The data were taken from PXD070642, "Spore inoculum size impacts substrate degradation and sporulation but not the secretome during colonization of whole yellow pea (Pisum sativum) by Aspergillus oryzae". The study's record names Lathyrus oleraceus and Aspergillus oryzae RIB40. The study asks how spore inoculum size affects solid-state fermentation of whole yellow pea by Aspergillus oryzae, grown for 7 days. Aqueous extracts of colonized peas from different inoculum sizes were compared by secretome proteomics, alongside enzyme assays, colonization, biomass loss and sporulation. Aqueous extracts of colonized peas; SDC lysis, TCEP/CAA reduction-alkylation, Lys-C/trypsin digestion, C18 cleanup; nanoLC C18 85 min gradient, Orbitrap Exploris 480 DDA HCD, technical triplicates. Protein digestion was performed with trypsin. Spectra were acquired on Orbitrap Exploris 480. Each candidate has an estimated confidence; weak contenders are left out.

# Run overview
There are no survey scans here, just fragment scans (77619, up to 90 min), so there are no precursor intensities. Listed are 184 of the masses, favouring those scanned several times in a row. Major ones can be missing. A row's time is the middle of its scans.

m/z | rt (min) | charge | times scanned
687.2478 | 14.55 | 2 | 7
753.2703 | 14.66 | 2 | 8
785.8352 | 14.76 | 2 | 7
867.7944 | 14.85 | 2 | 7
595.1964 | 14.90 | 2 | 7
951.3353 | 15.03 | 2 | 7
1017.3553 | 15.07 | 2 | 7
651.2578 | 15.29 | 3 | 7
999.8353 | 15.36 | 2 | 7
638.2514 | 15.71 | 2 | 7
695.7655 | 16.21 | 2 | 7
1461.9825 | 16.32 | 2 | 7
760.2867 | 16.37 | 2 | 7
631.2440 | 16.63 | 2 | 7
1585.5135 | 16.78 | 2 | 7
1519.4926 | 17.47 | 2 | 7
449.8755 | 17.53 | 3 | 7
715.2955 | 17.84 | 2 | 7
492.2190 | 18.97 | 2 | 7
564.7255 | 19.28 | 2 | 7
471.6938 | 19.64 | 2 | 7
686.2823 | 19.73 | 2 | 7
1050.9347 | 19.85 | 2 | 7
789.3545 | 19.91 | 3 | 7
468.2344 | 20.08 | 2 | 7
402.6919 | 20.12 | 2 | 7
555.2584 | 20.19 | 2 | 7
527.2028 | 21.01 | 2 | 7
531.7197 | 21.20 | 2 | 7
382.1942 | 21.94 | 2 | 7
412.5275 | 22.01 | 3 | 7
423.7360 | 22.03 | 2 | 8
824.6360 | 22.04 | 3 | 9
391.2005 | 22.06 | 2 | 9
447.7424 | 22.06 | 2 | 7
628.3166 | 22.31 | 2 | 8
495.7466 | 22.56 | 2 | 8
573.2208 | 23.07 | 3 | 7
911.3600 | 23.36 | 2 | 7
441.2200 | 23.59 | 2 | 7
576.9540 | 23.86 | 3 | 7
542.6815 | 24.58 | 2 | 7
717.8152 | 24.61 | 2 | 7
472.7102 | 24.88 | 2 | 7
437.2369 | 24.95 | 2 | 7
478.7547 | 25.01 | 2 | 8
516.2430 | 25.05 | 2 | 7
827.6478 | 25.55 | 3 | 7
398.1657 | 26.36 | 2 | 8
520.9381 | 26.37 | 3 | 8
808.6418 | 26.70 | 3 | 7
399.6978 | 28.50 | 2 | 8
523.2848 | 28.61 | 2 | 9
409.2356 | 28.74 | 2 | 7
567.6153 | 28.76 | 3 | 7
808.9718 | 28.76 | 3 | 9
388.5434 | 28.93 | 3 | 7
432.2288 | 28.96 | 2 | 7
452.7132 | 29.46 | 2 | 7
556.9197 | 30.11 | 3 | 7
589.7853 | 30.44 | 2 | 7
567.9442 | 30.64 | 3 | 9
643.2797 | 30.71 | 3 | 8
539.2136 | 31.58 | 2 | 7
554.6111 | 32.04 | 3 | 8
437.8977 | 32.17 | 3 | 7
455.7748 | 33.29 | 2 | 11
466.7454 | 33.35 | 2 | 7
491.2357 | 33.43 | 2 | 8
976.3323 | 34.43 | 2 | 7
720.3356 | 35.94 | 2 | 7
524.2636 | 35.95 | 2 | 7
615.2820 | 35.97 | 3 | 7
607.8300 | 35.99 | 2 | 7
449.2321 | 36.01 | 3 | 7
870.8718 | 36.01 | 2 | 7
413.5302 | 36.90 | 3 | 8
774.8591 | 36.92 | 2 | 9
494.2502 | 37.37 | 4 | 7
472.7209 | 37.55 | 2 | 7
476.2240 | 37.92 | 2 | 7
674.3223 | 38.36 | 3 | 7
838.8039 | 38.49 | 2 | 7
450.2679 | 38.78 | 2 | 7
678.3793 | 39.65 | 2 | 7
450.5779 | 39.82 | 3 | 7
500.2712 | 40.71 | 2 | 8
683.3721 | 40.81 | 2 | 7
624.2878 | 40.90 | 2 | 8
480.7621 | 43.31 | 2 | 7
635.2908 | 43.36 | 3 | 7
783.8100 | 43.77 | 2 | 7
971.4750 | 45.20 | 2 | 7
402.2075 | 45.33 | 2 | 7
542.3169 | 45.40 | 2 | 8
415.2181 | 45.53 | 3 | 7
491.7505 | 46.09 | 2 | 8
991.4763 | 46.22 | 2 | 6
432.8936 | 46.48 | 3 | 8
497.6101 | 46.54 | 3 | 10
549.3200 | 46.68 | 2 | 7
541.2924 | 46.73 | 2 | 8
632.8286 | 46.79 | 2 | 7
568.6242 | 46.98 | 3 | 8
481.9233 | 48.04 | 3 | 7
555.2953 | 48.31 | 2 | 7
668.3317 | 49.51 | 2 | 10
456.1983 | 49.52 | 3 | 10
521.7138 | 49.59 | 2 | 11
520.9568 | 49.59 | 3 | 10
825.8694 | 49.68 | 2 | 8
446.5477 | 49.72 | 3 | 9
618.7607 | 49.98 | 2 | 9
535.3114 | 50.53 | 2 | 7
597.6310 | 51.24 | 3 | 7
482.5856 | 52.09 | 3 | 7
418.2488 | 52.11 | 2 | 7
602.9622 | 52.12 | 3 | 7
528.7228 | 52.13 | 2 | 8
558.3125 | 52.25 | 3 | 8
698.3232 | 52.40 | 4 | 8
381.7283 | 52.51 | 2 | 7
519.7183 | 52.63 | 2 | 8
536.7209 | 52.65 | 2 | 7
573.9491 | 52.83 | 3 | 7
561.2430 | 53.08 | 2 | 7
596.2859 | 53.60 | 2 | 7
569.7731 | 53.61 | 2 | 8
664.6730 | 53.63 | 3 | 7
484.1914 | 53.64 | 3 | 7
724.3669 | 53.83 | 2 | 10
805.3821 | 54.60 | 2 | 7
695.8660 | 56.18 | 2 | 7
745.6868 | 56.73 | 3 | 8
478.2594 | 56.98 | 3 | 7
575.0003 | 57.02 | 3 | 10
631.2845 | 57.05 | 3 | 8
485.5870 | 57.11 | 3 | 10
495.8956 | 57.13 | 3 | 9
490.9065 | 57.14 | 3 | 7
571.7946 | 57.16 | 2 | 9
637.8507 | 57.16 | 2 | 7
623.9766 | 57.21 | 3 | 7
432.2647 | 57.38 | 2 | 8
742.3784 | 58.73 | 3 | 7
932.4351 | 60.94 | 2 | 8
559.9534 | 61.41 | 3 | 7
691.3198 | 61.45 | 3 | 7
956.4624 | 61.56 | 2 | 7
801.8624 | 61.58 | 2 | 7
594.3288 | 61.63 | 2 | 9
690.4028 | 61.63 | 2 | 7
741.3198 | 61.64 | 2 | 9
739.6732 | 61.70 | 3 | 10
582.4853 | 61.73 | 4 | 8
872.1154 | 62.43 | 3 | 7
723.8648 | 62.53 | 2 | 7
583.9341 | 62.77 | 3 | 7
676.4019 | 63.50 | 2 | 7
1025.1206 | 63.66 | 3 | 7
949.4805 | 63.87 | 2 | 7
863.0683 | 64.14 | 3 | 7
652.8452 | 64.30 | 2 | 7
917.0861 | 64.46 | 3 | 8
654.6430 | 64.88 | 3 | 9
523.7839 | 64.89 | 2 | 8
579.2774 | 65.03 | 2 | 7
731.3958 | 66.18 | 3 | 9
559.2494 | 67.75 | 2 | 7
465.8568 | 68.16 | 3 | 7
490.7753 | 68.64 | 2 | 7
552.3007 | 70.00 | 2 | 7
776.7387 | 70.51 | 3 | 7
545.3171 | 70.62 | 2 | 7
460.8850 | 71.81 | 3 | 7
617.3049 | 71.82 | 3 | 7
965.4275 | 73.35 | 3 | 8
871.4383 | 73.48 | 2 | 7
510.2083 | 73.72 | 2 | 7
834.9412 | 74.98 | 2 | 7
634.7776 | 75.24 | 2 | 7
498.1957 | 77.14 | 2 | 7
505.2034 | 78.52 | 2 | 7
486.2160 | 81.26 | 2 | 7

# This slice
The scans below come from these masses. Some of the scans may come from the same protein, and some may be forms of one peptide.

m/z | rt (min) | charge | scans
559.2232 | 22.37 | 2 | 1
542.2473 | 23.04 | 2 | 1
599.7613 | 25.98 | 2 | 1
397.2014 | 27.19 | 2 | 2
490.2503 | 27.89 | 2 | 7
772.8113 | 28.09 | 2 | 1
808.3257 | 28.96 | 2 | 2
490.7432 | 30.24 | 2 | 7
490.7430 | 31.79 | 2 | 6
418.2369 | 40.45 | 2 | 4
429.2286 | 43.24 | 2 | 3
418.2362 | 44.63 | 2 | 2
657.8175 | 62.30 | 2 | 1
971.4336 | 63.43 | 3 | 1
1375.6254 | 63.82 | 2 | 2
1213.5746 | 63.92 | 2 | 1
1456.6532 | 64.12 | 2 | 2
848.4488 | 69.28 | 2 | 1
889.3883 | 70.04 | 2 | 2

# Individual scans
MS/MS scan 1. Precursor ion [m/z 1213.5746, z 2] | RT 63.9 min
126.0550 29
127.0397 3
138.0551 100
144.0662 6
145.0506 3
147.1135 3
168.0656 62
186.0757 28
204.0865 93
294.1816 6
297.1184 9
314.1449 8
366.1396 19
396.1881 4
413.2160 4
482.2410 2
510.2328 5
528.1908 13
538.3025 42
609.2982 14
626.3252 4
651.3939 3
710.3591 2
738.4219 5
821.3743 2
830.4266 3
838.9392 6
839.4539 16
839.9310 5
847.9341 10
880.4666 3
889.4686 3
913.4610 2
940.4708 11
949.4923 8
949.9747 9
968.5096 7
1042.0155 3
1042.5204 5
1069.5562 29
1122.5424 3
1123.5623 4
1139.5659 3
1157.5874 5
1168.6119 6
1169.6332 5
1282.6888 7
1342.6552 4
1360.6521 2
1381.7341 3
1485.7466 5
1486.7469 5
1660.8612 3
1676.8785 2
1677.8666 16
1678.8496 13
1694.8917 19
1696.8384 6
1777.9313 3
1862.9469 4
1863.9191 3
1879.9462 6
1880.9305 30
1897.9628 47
ID: QGQVN(HexNAc2Hex2)VTETSLPFFK at M+1, probability 90%
Protein: glucan 1,4-alpha-glucosidase (AO090003000321, Q2ULP9)
Ions assigned:
m/z 138.0551: oxonium HexNAc fragment
m/z 144.0662: oxonium HexNAc fragment
m/z 147.1135: y1+
m/z 168.0656: oxonium HexNAc-2H2O
m/z 186.0757: oxonium HexNAc-H2O
m/z 204.0865: oxonium HexNAc
m/z 294.1816: y2+
m/z 297.1184: b3-NH3+
m/z 314.1449: b3+
m/z 366.1396: oxonium HexHexNAc
m/z 396.1881: b4-NH3+
m/z 413.2160: b4+
m/z 510.2328: b5-NH3+
m/z 528.1908: oxonium Hex2HexNAc
m/z 538.3025: y4+
m/z 609.2982: b6-NH3+
m/z 626.3252: b6+
m/z 651.3939: y5+
m/z 710.3591: b7-NH3+
m/z 738.4219: y6+
m/z 839.4539: y7+
m/z 847.9341: Y0++
m/z 949.4923: Y1++
m/z 968.5096: y8+
m/z 1069.5562: y9+
m/z 1139.5659: b11-H2O+
m/z 1157.5874: b11+
m/z 1168.6119: y10+
m/z 1282.6888: y11+
m/z 1381.7341: y12+
m/z 1694.8917: Y0+
m/z 1897.9628: Y1+

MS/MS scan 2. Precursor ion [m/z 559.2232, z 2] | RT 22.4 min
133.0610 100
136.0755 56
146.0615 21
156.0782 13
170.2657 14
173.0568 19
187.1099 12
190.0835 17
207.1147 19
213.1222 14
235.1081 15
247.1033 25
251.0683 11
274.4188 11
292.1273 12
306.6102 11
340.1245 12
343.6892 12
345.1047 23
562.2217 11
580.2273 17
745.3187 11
ID: YAEDTYQGGN, probability 99%
Protein: glucan 1,4-alpha-glucosidase (AO090003000321, Q2ULP9)
Ions assigned:
m/z 133.0610: y1+
m/z 136.0755: imm. Y
m/z 173.0568: y2-NH3+
m/z 190.0835: y2+
m/z 207.1147: a2+
m/z 235.1081: b2+
m/z 247.1033: y3+
m/z 292.1273: internal-YQ
m/z 562.2217: b5-H2O+
m/z 580.2273: b5+

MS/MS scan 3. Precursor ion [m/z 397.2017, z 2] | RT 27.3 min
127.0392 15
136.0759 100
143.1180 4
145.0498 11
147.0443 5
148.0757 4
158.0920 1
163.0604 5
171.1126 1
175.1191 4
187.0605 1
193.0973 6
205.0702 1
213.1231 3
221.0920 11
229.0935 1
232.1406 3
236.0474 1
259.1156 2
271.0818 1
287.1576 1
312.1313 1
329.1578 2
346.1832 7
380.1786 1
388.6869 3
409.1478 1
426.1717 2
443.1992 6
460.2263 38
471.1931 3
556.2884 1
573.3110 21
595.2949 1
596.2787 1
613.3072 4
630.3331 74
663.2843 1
ID: YGINNGR, probability 99%
Protein: glucan 1,4-alpha-glucosidase (AO090003000321, Q2ULP9)
Ions assigned:
m/z 136.0759: imm. Y
m/z 143.1180: internal-GI-CO
m/z 158.0920: y1-NH3+
m/z 171.1126: internal-GI
m/z 175.1191: y1+
m/z 193.0973: a2+
m/z 221.0920: b2+
m/z 229.0935: internal-NN
m/z 232.1406: y2+
m/z 287.1576: y5++
m/z 329.1578: y3-NH3+
m/z 346.1832: y3+
m/z 388.6869: precursor-NH3++
m/z 443.1992: y4-NH3+
m/z 460.2263: y4+
m/z 556.2884: y5-NH3+
m/z 573.3110: y5+
m/z 613.3072: y6-NH3+
m/z 630.3331: y6+

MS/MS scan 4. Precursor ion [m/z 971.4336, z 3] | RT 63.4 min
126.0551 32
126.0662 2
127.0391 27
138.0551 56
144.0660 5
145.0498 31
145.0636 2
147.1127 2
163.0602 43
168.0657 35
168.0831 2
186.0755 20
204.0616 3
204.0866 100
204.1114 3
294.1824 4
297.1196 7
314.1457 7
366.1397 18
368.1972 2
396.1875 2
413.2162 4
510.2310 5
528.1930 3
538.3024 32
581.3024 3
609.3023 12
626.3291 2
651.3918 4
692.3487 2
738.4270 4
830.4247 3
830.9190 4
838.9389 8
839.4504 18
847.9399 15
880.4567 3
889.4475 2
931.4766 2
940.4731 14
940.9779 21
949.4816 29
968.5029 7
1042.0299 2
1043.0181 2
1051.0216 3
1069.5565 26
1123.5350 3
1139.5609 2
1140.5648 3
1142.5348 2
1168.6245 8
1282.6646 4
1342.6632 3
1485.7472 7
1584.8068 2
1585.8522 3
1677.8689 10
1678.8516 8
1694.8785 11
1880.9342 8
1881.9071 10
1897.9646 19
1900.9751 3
ID: QGQVN(HexNAc2Hex5)VTETSLPFFK at M+1, probability 90%
Protein: glucan 1,4-alpha-glucosidase (AO090003000321, Q2ULP9)
Ions assigned:
m/z 138.0551: oxonium HexNAc fragment
m/z 144.0660: oxonium HexNAc fragment
m/z 147.1127: y1+
m/z 168.0657: oxonium HexNAc-2H2O
m/z 186.0755: oxonium HexNAc-H2O
m/z 204.0866: oxonium HexNAc
m/z 294.1824: y2+
m/z 297.1196: b3-NH3+
m/z 314.1457: b3+
m/z 366.1397: oxonium HexHexNAc
m/z 396.1875: b4-NH3+
m/z 413.2162: b4+
m/z 510.2310: b5-NH3+
m/z 528.1930: oxonium Hex2HexNAc
m/z 538.3024: y4+
m/z 609.3023: b6-NH3+
m/z 626.3291: b6+
m/z 651.3918: y5+
m/z 738.4270: y6+
m/z 839.4504: y7+
m/z 847.9399: Y0++
m/z 949.4816: Y1++
m/z 968.5029: y8+
m/z 1051.0216: Y2++
m/z 1069.5565: y9+
m/z 1139.5609: b11-H2O+
m/z 1140.5648: b11-NH3+
m/z 1168.6245: y10+
m/z 1282.6646: y11+
m/z 1694.8785: Y0+
m/z 1897.9646: Y1+

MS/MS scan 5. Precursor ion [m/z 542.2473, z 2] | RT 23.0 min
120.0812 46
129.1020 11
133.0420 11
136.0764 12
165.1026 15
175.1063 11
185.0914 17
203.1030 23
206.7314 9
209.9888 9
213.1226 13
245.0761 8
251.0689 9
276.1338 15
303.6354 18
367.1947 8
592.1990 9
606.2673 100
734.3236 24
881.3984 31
ID: TTFQPC(cam)SSR, probability 80%
Protein: glucan 1,4-alpha-glucosidase (AO090003000321, Q2ULP9), if the peptide is right
Ions assigned:
m/z 120.0812: imm. F
m/z 133.0420: imm. C(cam)
m/z 175.1063: a2+
m/z 185.0914: b2-H2O+
m/z 203.1030: b2+
m/z 276.1338: internal-FQ
m/z 303.6354: y5++
m/z 606.2673: y5+
m/z 734.3236: y6+
m/z 881.3984: y7+

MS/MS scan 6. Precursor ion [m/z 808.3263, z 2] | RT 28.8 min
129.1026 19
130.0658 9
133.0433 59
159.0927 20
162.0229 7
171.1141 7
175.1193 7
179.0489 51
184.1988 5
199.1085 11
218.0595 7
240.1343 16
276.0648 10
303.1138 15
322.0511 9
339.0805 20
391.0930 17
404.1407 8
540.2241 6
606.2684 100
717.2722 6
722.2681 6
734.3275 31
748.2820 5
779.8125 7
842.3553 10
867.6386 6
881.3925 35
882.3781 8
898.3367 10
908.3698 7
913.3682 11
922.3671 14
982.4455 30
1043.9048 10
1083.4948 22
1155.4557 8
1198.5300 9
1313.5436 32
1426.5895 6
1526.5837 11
ID: AAC(cam)DDTTFQPC(cam)SSR, probability 99%
Protein: glucan 1,4-alpha-glucosidase (AO090003000321, Q2ULP9)
Ions assigned:
m/z 133.0433: imm. C(cam)
m/z 175.1193: y1+
m/z 276.0648: internal-C(cam)D
m/z 303.1138: b3+
m/z 391.0930: internal-C(cam)DD
m/z 606.2684: y5+
m/z 734.3275: y6+
m/z 881.3925: y7+
m/z 982.4455: y8+
m/z 1083.4948: y9+
m/z 1198.5300: y10+
m/z 1313.5436: y11+
m/z 1526.5837: y13-H2O+

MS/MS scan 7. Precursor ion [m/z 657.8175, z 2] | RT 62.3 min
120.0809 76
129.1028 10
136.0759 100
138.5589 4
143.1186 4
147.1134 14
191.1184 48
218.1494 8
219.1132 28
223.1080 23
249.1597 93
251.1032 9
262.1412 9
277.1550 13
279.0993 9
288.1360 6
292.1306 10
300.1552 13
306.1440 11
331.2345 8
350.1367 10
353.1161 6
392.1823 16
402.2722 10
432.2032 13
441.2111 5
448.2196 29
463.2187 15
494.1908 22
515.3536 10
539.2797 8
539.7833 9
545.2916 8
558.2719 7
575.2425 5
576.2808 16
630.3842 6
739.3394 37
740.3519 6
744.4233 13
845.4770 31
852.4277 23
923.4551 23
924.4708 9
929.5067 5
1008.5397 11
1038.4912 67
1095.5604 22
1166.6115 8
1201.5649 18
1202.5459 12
ID: LYDALYQWDK, probability 99%
Protein: glucan 1,4-alpha-glucosidase (AO090003000321, Q2ULP9)
Ions assigned:
m/z 129.1028: y1-H2O+
m/z 136.0759: imm. Y
m/z 147.1134: y1+
m/z 249.1597: a2+
m/z 251.1032: internal-YD-CO
m/z 262.1412: y2+
m/z 277.1550: b2+
m/z 279.0993: internal-YD
m/z 292.1306: internal-YQ
m/z 300.1552: internal-DAL
m/z 350.1367: internal-YDA
m/z 392.1823: b3+
m/z 448.2196: y3+
m/z 463.2187: b4+
m/z 558.2719: y4-H2O+
m/z 576.2808: y4+
m/z 739.3394: y5+
m/z 852.4277: y6+
m/z 923.4551: y7+
m/z 1038.4912: y8+
m/z 1201.5649: y9+

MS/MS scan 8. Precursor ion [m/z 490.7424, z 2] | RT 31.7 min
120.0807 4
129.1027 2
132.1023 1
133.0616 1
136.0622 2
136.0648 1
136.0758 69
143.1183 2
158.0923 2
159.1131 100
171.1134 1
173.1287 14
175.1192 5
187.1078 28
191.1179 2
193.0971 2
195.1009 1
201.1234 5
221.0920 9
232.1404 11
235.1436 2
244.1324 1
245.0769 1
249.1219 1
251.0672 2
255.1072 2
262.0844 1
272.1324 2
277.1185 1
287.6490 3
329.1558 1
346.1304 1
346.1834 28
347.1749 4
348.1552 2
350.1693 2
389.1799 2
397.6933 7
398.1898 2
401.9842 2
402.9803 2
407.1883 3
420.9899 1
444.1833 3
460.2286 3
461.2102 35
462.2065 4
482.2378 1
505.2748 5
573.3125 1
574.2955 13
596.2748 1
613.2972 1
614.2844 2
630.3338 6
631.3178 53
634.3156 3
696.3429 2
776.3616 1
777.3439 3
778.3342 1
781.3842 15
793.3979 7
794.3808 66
Against scan 3, the neutral mass is about 187.08 Da heavier. The peaks in common include that scan's y1+, y2+ and y3+.
ID: SVYGIN(deam)NGR, probability 95%
Protein: glucan 1,4-alpha-glucosidase (AO090003000321, Q2ULP9)
Ions assigned:
m/z 136.0758: imm. Y
m/z 143.1183: internal-GI-CO
m/z 158.0923: y1-NH3+
m/z 159.1131: a2+
m/z 171.1134: internal-GI
m/z 175.1192: y1+
m/z 187.1078: b2+
m/z 193.0971: internal-YG-CO
m/z 221.0920: internal-YG
m/z 232.1404: y2+
m/z 287.6490: y5++
m/z 329.1558: y3-NH3+
m/z 346.1834: y3+
m/z 350.1693: b3+
m/z 389.1799: b4-H2O+
m/z 397.6933: y7++
m/z 407.1883: b4+
m/z 444.1833: y4-NH3+
m/z 461.2102: y4+
m/z 574.2955: y5+
m/z 614.2844: y6-NH3+
m/z 631.3178: y6+
m/z 794.3808: y7+

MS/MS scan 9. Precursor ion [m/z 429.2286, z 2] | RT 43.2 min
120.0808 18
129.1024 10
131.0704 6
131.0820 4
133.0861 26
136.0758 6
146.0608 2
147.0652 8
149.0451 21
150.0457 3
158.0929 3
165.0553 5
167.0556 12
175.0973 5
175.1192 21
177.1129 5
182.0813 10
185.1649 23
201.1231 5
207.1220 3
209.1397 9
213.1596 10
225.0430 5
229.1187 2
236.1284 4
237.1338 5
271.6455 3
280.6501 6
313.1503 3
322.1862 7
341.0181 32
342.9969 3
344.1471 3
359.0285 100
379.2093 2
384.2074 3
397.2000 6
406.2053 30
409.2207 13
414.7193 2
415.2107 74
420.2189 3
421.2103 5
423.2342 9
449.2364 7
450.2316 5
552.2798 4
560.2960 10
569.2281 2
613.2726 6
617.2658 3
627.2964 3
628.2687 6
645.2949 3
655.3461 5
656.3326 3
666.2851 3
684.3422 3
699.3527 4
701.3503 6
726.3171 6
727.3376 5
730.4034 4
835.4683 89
ID: LVVDSFR plus a sodium ion in place of a proton (+21.982 Da), site not determined, probability 55%
Protein: glucan 1,4-alpha-glucosidase (AO090003000321, Q2ULP9), if the peptide is right
Ions assigned:
m/z 120.0808: imm. F
m/z 158.0929: y1-NH3+
m/z 175.1192: y1+
m/z 185.1649: a2+
m/z 213.1596: b2+
m/z 322.1862: y2+
m/z 409.2207: y3+
m/z 420.2189: precursor-H2O++
m/z 449.2364: b4+
m/z 628.2687: y5-NH3+
m/z 645.2949: y5+
m/z 727.3376: y6-NH3+

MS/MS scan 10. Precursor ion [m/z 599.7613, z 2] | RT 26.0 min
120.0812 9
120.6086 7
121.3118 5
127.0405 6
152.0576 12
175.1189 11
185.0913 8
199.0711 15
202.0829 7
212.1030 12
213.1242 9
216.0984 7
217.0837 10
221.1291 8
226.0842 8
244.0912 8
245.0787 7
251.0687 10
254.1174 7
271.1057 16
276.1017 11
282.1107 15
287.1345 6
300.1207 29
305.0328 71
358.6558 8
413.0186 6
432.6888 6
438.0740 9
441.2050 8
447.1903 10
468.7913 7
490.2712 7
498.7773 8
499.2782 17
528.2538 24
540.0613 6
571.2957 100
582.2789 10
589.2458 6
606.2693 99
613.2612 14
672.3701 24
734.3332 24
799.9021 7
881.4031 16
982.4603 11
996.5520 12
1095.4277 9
Against scan 6, this peptide measures about 417.13 Da lighter. The peaks in common include scan 6's y1+, y5+, y6+, y7+ and y8+.
ID: DTTFQPC(cam)SSR, probability 99%
Protein: glucan 1,4-alpha-glucosidase (AO090003000321, Q2ULP9)
Ions assigned:
m/z 120.0812: imm. F
m/z 175.1189: y1+
m/z 199.0711: b2-H2O+
m/z 217.0837: b2+
m/z 300.1207: b3-H2O+
m/z 432.6888: y7-NH3++
m/z 441.2050: y7++
m/z 447.1903: b4-H2O+
m/z 589.2458: y5-NH3+
m/z 606.2693: y5+
m/z 734.3332: y6+
m/z 881.4031: y7+
m/z 982.4603: y8+

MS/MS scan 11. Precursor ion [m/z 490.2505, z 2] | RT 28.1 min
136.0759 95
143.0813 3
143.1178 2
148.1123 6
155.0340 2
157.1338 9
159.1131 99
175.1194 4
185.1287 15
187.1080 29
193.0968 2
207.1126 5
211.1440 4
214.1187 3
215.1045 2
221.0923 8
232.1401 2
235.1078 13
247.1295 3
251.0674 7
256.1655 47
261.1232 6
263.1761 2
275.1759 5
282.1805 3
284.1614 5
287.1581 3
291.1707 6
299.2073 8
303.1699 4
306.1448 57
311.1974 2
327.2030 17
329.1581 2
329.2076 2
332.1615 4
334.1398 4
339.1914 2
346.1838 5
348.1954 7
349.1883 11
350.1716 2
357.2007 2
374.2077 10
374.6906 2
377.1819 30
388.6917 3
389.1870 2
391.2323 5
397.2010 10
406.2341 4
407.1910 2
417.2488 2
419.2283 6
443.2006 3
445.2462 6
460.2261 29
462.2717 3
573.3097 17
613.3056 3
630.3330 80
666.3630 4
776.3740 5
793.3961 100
Against scan 8, this peptide measures about 0.98 Da lighter. The peaks in common include that scan's b2+, b3+, b4+, y1+, y2+ and y3+. Moved by the same mass, divided by the ion's charge: that scan's y4+ to 460.2261, y5+ to 573.3097, y5++ to 287.1581, y6+ to 630.3330, y7+ to 793.3961.
ID: SVYGINNGR, probability 99%
Protein: glucan 1,4-alpha-glucosidase (AO090003000321, Q2ULP9)
Ions assigned:
m/z 136.0759: imm. Y
m/z 159.1131: a2+
m/z 175.1194: y1+
m/z 187.1080: b2+
m/z 193.0968: internal-YG-CO
m/z 221.0923: internal-YG
m/z 232.1401: y2+
m/z 287.1581: y5++
m/z 329.1581: y3-NH3+
m/z 332.1615: b3-H2O+
m/z 346.1838: y3+
m/z 350.1716: b3+
m/z 388.6917: y7-NH3++
m/z 397.2010: y7++
m/z 407.1910: b4+
m/z 443.2006: y4-NH3+
m/z 460.2261: y4+
m/z 573.3097: y5+
m/z 613.3056: y6-NH3+
m/z 630.3330: y6+
m/z 776.3740: y7-NH3+
m/z 793.3961: y7+

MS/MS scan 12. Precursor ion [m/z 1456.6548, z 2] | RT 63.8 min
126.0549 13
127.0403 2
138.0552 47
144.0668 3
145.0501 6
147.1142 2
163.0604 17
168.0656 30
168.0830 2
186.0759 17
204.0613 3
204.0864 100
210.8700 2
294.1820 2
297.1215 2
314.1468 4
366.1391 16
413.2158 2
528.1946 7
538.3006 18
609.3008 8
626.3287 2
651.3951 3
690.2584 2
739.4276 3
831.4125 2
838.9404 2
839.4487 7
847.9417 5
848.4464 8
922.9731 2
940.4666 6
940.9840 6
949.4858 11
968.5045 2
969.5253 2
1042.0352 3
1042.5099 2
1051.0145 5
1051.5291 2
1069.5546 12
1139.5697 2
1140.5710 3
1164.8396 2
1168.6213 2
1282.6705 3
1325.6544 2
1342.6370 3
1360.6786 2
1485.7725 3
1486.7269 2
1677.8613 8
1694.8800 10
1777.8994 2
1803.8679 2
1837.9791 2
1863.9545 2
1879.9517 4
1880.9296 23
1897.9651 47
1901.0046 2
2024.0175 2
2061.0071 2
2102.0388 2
ID: QGQVN(HexNAc2Hex5)VTETSLPFFK at M+1, probability 90%
Protein: glucan 1,4-alpha-glucosidase (AO090003000321, Q2ULP9)
Ions assigned:
m/z 138.0552: oxonium HexNAc fragment
m/z 144.0668: oxonium HexNAc fragment
m/z 147.1142: y1+
m/z 168.0656: oxonium HexNAc-2H2O
m/z 186.0759: oxonium HexNAc-H2O
m/z 204.0864: oxonium HexNAc
m/z 294.1820: y2+
m/z 297.1215: b3-NH3+
m/z 314.1468: b3+
m/z 366.1391: oxonium HexHexNAc
m/z 413.2158: b4+
m/z 528.1946: oxonium Hex2HexNAc
m/z 538.3006: y4+
m/z 609.3008: b6-NH3+
m/z 626.3287: b6+
m/z 651.3951: y5+
m/z 847.9417: Y0++
m/z 848.4464: Y0++ iso1
m/z 949.4858: Y1++
m/z 968.5045: y8+
m/z 1051.0145: Y2++
m/z 1051.5291: y9-H2O+
m/z 1069.5546: y9+
m/z 1139.5697: b11-H2O+
m/z 1140.5710: b11-NH3+
m/z 1168.6213: y10+
m/z 1282.6705: y11+
m/z 1694.8800: Y0+
m/z 1897.9651: Y1+

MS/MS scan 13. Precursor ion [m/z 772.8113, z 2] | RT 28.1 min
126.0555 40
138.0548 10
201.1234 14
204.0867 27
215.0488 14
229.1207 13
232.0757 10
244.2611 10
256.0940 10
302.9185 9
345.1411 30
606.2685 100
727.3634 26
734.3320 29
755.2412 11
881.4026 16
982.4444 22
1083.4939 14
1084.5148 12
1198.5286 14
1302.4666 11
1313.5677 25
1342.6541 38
Compared with scan 6, the neutral mass is about 71.03 Da lighter. Recurring here: that scan's y5+, y6+, y7+, y8+, y9+, y10+ and y11+.
ID: AC(cam)DDTTFQPC(cam)SSR, probability 99%
Protein: glucan 1,4-alpha-glucosidase (AO090003000321, Q2ULP9)
Ions assigned:
m/z 232.0757: b2+
m/z 606.2685: y5+
m/z 734.3320: y6+
m/z 881.4026: y7+
m/z 982.4444: y8+
m/z 1083.4939: y9+
m/z 1198.5286: y10+
m/z 1313.5677: y11+

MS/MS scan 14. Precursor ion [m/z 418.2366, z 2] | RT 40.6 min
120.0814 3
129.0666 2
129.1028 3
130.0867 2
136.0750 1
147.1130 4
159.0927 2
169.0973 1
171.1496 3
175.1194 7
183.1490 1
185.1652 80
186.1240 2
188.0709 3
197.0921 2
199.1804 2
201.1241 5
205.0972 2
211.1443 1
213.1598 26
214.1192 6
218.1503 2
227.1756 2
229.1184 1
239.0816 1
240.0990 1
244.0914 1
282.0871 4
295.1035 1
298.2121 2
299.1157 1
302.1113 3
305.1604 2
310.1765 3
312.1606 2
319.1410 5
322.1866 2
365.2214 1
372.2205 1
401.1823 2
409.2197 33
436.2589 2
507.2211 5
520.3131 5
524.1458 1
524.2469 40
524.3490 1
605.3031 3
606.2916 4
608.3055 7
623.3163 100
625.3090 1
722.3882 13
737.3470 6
ID: LVVDSFR, probability 99%
Protein: glucan 1,4-alpha-glucosidase (AO090003000321, Q2ULP9)
Ions assigned:
m/z 120.0814: imm. F
m/z 175.1194: y1+
m/z 185.1652: a2+
m/z 213.1598: b2+
m/z 305.1604: y2-NH3+
m/z 312.1606: y5++
m/z 322.1866: y2+
m/z 409.2197: y3+
m/z 507.2211: y4-NH3+
m/z 524.2469: y4+
m/z 605.3031: y5-H2O+
m/z 606.2916: y5-NH3+
m/z 623.3163: y5+
m/z 722.3882: y6+

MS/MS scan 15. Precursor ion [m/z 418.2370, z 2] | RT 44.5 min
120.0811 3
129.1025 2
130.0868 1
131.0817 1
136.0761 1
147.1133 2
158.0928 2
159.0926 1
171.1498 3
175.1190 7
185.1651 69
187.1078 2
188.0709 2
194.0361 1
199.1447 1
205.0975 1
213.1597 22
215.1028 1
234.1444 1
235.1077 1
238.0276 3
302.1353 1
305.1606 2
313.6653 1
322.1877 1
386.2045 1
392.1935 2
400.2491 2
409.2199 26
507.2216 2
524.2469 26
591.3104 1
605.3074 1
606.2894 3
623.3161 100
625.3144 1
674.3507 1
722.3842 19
Same precursor as scan 14, but 4 min later. The peaks in common include scan 14's b2+, y1+, y2+, y3+, y4+, y5+ and y6+.
ID: LVVDSFR, probability 99%
Protein: glucan 1,4-alpha-glucosidase (AO090003000321, Q2ULP9)
Ions assigned:
m/z 120.0811: imm. F
m/z 158.0928: y1-NH3+
m/z 171.1498: internal-VV-CO
m/z 175.1190: y1+
m/z 185.1651: a2+
m/z 187.1078: internal-VD-CO
m/z 199.1447: internal-VV
m/z 213.1597: b2+
m/z 215.1028: internal-VD
m/z 235.1077: internal-SF
m/z 302.1353: internal-VDS
m/z 305.1606: y2-NH3+
m/z 322.1877: y2+
m/z 392.1935: y3-NH3+
m/z 409.2199: y3+
m/z 507.2216: y4-NH3+
m/z 524.2469: y4+
m/z 605.3074: y5-H2O+
m/z 606.2894: y5-NH3+
m/z 623.3161: y5+
m/z 722.3842: y6+

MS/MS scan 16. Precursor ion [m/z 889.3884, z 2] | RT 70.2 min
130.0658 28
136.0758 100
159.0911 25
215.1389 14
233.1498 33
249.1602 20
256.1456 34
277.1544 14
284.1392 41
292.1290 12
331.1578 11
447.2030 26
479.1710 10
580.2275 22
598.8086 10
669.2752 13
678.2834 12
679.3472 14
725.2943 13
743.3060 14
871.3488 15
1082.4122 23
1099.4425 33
ID: YAEDTYQGGNPWYLT, probability 90%
Protein: glucan 1,4-alpha-glucosidase (AO090003000321, Q2ULP9)
Ions assigned:
m/z 136.0758: imm. Y
m/z 159.0911: imm. W
m/z 215.1389: y2-H2O+
m/z 233.1498: y2+
m/z 249.1602: internal-YL-CO
m/z 256.1456: internal-PW-CO
m/z 277.1544: internal-YL
m/z 284.1392: internal-PW
m/z 292.1290: internal-YQ
m/z 447.2030: internal-PWY
m/z 580.2275: b5+
m/z 679.3472: y5+
m/z 871.3488: b7+
m/z 1082.4122: b10-NH3+
m/z 1099.4425: b10+

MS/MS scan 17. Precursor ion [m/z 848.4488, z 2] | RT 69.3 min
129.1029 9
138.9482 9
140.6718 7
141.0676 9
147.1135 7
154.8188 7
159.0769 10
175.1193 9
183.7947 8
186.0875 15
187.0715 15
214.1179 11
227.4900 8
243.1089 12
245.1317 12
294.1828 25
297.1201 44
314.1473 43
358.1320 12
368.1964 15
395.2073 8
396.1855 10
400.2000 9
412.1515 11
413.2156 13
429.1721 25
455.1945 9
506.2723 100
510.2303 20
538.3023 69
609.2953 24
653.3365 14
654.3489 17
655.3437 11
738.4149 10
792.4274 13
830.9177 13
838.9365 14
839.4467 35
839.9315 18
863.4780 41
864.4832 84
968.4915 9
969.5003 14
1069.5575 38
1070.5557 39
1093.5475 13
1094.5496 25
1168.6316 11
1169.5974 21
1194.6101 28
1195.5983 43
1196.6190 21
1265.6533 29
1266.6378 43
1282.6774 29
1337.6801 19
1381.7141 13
ID: QGQVNVTETSLPFFK at M+1, probability 90%
Protein: glucan 1,4-alpha-glucosidase (AO090003000321, Q2ULP9)
Ions assigned:
m/z 129.1029: y1-H2O+
m/z 147.1135: y1+
m/z 186.0875: b2+
m/z 294.1828: y2+
m/z 297.1201: b3-NH3+
m/z 314.1473: b3+
m/z 395.2073: b4-H2O+
m/z 396.1855: b4-NH3+
m/z 413.2156: b4+
m/z 510.2303: b5-NH3+
m/z 538.3023: y4+
m/z 609.2953: b6-NH3+
m/z 738.4149: y6+
m/z 838.9365: precursor-H2O++
m/z 1069.5575: y9+
m/z 1070.5557: y9+ iso1
m/z 1168.6316: y10+
m/z 1265.6533: y11-NH3+
m/z 1282.6774: y11+

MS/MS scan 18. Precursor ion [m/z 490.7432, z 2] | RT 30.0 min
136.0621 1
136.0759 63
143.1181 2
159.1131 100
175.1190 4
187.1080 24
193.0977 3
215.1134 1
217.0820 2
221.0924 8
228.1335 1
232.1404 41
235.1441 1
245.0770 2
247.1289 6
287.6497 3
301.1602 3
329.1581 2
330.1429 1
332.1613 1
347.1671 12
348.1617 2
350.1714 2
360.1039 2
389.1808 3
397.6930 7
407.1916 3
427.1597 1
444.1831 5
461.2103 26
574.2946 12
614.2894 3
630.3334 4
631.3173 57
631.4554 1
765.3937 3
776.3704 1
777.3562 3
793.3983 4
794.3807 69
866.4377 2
Same precursor as scan 8, but 2 min earlier. A modification may sit on another residue here, which would move the fragments between the two sites. Shared peaks include scan 8's y1+, y2+, y4+, y5+, y5++, y6+, y7+ and y7++.
ID: SVYGINN(deam)GR, probability 99%
Protein: glucan 1,4-alpha-glucosidase (AO090003000321, Q2ULP9)
Ions assigned:
m/z 136.0759: imm. Y
m/z 159.1131: a2+
m/z 175.1190: y1+
m/z 187.1080: b2+
m/z 193.0977: internal-YG-CO
m/z 215.1134: y2-NH3+
m/z 221.0924: internal-YG
m/z 228.1335: internal-IN
m/z 232.1404: y2+
m/z 287.6497: y5++
m/z 329.1581: y3-H2O+
m/z 330.1429: y3-NH3+
m/z 332.1613: b3-H2O+
m/z 347.1671: y3+
m/z 350.1714: b3+
m/z 389.1808: b4-H2O+
m/z 397.6930: y7++
m/z 407.1916: b4+
m/z 444.1831: y4-NH3+
m/z 461.2103: y4+
m/z 574.2946: y5+
m/z 614.2894: y6-NH3+
m/z 631.3173: y6+
m/z 777.3562: y7-NH3+
m/z 794.3807: y7+

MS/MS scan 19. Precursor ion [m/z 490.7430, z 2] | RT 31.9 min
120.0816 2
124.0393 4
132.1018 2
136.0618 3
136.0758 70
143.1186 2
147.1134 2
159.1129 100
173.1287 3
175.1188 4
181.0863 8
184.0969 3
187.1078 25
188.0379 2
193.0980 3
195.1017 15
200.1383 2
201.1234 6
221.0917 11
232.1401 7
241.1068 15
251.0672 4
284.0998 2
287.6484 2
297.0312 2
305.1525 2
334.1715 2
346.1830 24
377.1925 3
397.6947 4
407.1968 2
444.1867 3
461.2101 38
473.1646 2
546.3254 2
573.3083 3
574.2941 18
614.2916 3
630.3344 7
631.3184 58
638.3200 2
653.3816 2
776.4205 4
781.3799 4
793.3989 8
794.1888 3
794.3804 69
Same precursor as scan 18, but 2 min later. A modification may sit on another residue here, which would move the fragments between the two sites. Recurring here: that scan's y1+, y2+, y4+, y5+, y5++, y6+, y7+ and y7++.
ID: SVYGIN(deam)NGR, probability 95%; or SVYGINN(deam)GR, probability 5%
The peaks do not settle the modification site.
Protein: glucan 1,4-alpha-glucosidase (AO090003000321, Q2ULP9)
Ions assigned for the first candidate:
m/z 136.0758: imm. Y
m/z 159.1129: a2+
m/z 175.1188: y1+
m/z 187.1078: b2+
m/z 193.0980: internal-YG-CO
m/z 221.0917: internal-YG
m/z 232.1401: y2+
m/z 287.6484: y5++
m/z 346.1830: y3+
m/z 397.6947: y7++
m/z 407.1968: b4+
m/z 444.1867: y4-NH3+
m/z 461.2101: y4+
m/z 574.2941: y5+
m/z 614.2916: y6-NH3+
m/z 631.3184: y6+
m/z 794.3804: y7+

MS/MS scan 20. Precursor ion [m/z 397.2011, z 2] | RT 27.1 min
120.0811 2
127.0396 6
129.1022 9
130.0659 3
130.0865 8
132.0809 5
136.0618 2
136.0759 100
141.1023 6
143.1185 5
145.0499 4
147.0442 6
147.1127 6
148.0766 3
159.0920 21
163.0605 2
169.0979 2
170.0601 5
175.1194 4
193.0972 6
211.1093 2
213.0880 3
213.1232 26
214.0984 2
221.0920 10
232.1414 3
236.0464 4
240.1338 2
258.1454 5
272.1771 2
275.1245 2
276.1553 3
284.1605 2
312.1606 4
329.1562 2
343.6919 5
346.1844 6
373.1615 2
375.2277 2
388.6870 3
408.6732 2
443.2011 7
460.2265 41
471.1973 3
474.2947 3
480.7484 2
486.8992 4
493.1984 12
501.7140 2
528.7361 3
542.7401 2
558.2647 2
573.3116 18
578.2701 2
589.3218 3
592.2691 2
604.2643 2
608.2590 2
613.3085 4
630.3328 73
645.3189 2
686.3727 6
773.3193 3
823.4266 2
Same precursor as scan 3 and at about the same time. Shared peaks include scan 3's b2+, y1+, y2+, y3+, y4+, y5+ and y6+.
ID: YGINNGR, probability 99%
Protein: glucan 1,4-alpha-glucosidase (AO090003000321, Q2ULP9)
Ions assigned:
m/z 136.0759: imm. Y
m/z 175.1194: y1+
m/z 193.0972: a2+
m/z 221.0920: b2+
m/z 232.1414: y2+
m/z 329.1562: y3-NH3+
m/z 346.1844: y3+
m/z 388.6870: precursor-NH3++
m/z 443.2011: y4-NH3+
m/z 460.2265: y4+
m/z 573.3116: y5+
m/z 613.3085: y6-NH3+
m/z 630.3328: y6+

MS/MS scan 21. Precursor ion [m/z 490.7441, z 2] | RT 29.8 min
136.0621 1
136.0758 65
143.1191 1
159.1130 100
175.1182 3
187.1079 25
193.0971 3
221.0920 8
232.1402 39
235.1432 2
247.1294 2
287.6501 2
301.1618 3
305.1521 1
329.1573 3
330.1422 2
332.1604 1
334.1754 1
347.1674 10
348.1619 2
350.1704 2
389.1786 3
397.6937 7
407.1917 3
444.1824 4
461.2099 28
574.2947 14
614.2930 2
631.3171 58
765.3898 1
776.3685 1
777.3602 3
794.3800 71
Same precursor as scan 18 and at about the same time. Shared peaks include that scan's y2+, y3+, y4+, y5+, y5++, y6+, y7+ and y7++.
ID: SVYGINN(deam)GR, probability 99%
Protein: glucan 1,4-alpha-glucosidase (AO090003000321, Q2ULP9)
Ions assigned:
m/z 136.0758: imm. Y
m/z 159.1130: a2+
m/z 175.1182: y1+
m/z 187.1079: b2+
m/z 193.0971: internal-YG-CO
m/z 221.0920: internal-YG
m/z 232.1402: y2+
m/z 287.6501: y5++
m/z 329.1573: y3-H2O+
m/z 330.1422: y3-NH3+
m/z 332.1604: b3-H2O+
m/z 334.1754: internal-YGI
m/z 347.1674: y3+
m/z 350.1704: b3+
m/z 389.1786: b4-H2O+
m/z 397.6937: y7++
m/z 407.1917: b4+
m/z 444.1824: y4-NH3+
m/z 461.2099: y4+
m/z 574.2947: y5+
m/z 614.2930: y6-NH3+
m/z 631.3171: y6+
m/z 777.3602: y7-NH3+
m/z 794.3800: y7+

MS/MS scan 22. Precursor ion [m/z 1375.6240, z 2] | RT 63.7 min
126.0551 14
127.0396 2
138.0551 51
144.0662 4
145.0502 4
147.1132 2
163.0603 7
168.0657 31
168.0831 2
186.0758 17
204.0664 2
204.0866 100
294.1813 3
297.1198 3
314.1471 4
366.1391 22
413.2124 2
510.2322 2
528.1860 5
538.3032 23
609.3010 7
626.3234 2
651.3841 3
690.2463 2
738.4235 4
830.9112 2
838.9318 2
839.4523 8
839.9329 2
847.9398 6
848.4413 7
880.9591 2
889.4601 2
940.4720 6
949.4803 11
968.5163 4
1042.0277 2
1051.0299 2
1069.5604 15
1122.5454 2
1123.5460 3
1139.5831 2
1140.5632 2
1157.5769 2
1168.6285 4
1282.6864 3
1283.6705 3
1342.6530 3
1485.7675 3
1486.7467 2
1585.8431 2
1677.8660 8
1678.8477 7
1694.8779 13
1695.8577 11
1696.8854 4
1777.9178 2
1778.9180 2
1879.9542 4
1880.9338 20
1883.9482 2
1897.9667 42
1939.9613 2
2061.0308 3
ID: QGQVN(HexNAc2Hex4)VTETSLPFFK at M+1, probability 90%
Protein: glucan 1,4-alpha-glucosidase (AO090003000321, Q2ULP9)
Ions assigned:
m/z 138.0551: oxonium HexNAc fragment
m/z 144.0662: oxonium HexNAc fragment
m/z 147.1132: y1+
m/z 168.0657: oxonium HexNAc-2H2O
m/z 186.0758: oxonium HexNAc-H2O
m/z 204.0866: oxonium HexNAc
m/z 294.1813: y2+
m/z 297.1198: b3-NH3+
m/z 314.1471: b3+
m/z 366.1391: oxonium HexHexNAc
m/z 413.2124: b4+
m/z 510.2322: b5-NH3+
m/z 528.1860: oxonium Hex2HexNAc
m/z 538.3032: y4+
m/z 609.3010: b6-NH3+
m/z 626.3234: b6+
m/z 651.3841: y5+
m/z 738.4235: y6+
m/z 839.4523: y7+
m/z 847.9398: Y0++
m/z 848.4413: Y0++ iso1
m/z 949.4803: Y1++
m/z 968.5163: y8+
m/z 1051.0299: Y2++
m/z 1069.5604: y9+
m/z 1139.5831: b11-H2O+
m/z 1140.5632: b11-NH3+
m/z 1157.5769: b11+
m/z 1168.6285: y10+
m/z 1282.6864: y11+
m/z 1694.8779: Y0+
m/z 1897.9667: Y1+

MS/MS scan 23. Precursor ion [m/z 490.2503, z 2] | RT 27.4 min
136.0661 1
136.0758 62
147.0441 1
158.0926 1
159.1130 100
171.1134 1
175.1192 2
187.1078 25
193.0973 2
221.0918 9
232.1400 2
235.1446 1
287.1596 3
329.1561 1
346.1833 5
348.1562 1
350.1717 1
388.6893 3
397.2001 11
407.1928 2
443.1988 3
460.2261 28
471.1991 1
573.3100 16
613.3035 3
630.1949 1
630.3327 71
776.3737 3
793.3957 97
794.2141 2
The same precursor as scan 11. The peaks in common include that scan's y2+, y3+, y4+, y5+, y5++, y6+, y7+ and y7++.
ID: SVYGINNGR, probability 99%
Protein: glucan 1,4-alpha-glucosidase (AO090003000321, Q2ULP9)
Ions assigned:
m/z 136.0758: imm. Y
m/z 158.0926: y1-NH3+
m/z 159.1130: a2+
m/z 171.1134: internal-GI
m/z 175.1192: y1+
m/z 187.1078: b2+
m/z 193.0973: internal-YG-CO
m/z 221.0918: internal-YG
m/z 232.1400: y2+
m/z 287.1596: y5++
m/z 329.1561: y3-NH3+
m/z 346.1833: y3+
m/z 350.1717: b3+
m/z 388.6893: y7-NH3++
m/z 397.2001: y7++
m/z 407.1928: b4+
m/z 443.1988: y4-NH3+
m/z 460.2261: y4+
m/z 573.3100: y5+
m/z 613.3035: y6-NH3+
m/z 630.3327: y6+
m/z 776.3737: y7-NH3+
m/z 793.3957: y7+

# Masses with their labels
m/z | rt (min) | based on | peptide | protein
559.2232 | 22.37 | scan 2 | YAEDTYQGGN | glucan 1,4-alpha-glucosidase (Q2ULP9)
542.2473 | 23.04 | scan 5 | TTFQPC(cam)SSR (uncertain) | glucan 1,4-alpha-glucosidase (Q2ULP9), if the peptide is right
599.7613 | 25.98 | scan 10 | DTTFQPC(cam)SSR | glucan 1,4-alpha-glucosidase (Q2ULP9)
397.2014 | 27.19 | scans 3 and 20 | YGINNGR | glucan 1,4-alpha-glucosidase (Q2ULP9)
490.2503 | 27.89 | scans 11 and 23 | SVYGINNGR | glucan 1,4-alpha-glucosidase (Q2ULP9)
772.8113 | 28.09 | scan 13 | AC(cam)DDTTFQPC(cam)SSR | glucan 1,4-alpha-glucosidase (Q2ULP9)
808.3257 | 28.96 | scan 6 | AAC(cam)DDTTFQPC(cam)SSR | glucan 1,4-alpha-glucosidase (Q2ULP9)
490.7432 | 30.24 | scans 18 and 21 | SVYGINN(deam)GR | glucan 1,4-alpha-glucosidase (Q2ULP9)
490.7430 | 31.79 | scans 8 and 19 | SVYGIN(deam)NGR | glucan 1,4-alpha-glucosidase (Q2ULP9)
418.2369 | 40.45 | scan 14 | LVVDSFR | glucan 1,4-alpha-glucosidase (Q2ULP9)
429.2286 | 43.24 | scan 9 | LVVDSFR and a sodium ion in place of a proton (+21.982 Da), position not fixed by the fragments (uncertain) | glucan 1,4-alpha-glucosidase (Q2ULP9), if the peptide is right
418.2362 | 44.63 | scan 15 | LVVDSFR | glucan 1,4-alpha-glucosidase (Q2ULP9)
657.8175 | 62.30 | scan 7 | LYDALYQWDK | glucan 1,4-alpha-glucosidase (Q2ULP9)
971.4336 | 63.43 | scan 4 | QGQVN(HexNAc2Hex5)VTETSLPFFK at M+1 | glucan 1,4-alpha-glucosidase (Q2ULP9)
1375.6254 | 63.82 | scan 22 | QGQVN(HexNAc2Hex4)VTETSLPFFK at M+1 | glucan 1,4-alpha-glucosidase (Q2ULP9)
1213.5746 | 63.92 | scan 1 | QGQVN(HexNAc2Hex2)VTETSLPFFK at M+1 | glucan 1,4-alpha-glucosidase (Q2ULP9)
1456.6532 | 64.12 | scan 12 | QGQVN(HexNAc2Hex5)VTETSLPFFK at M+1 | glucan 1,4-alpha-glucosidase (Q2ULP9)
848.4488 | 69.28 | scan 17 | QGQVNVTETSLPFFK at M+1 | glucan 1,4-alpha-glucosidase (Q2ULP9)
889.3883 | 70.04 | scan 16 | YAEDTYQGGNPWYLT | glucan 1,4-alpha-glucosidase (Q2ULP9)

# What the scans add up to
- Scans 1, 2, 3, 4, 6, 7, 8, 10, 11, 12, 13, 14, 15, 16, 17, 18, 19, 20, 21, 22 and 23: 10 peptides of glucan 1,4-alpha-glucosidase (AO090003000321, Q2ULP9). These scans cover residues 287-300, 307-322, 333-347 and 355-379 of its 493 residues. Scans 5 and 9 may belong here too.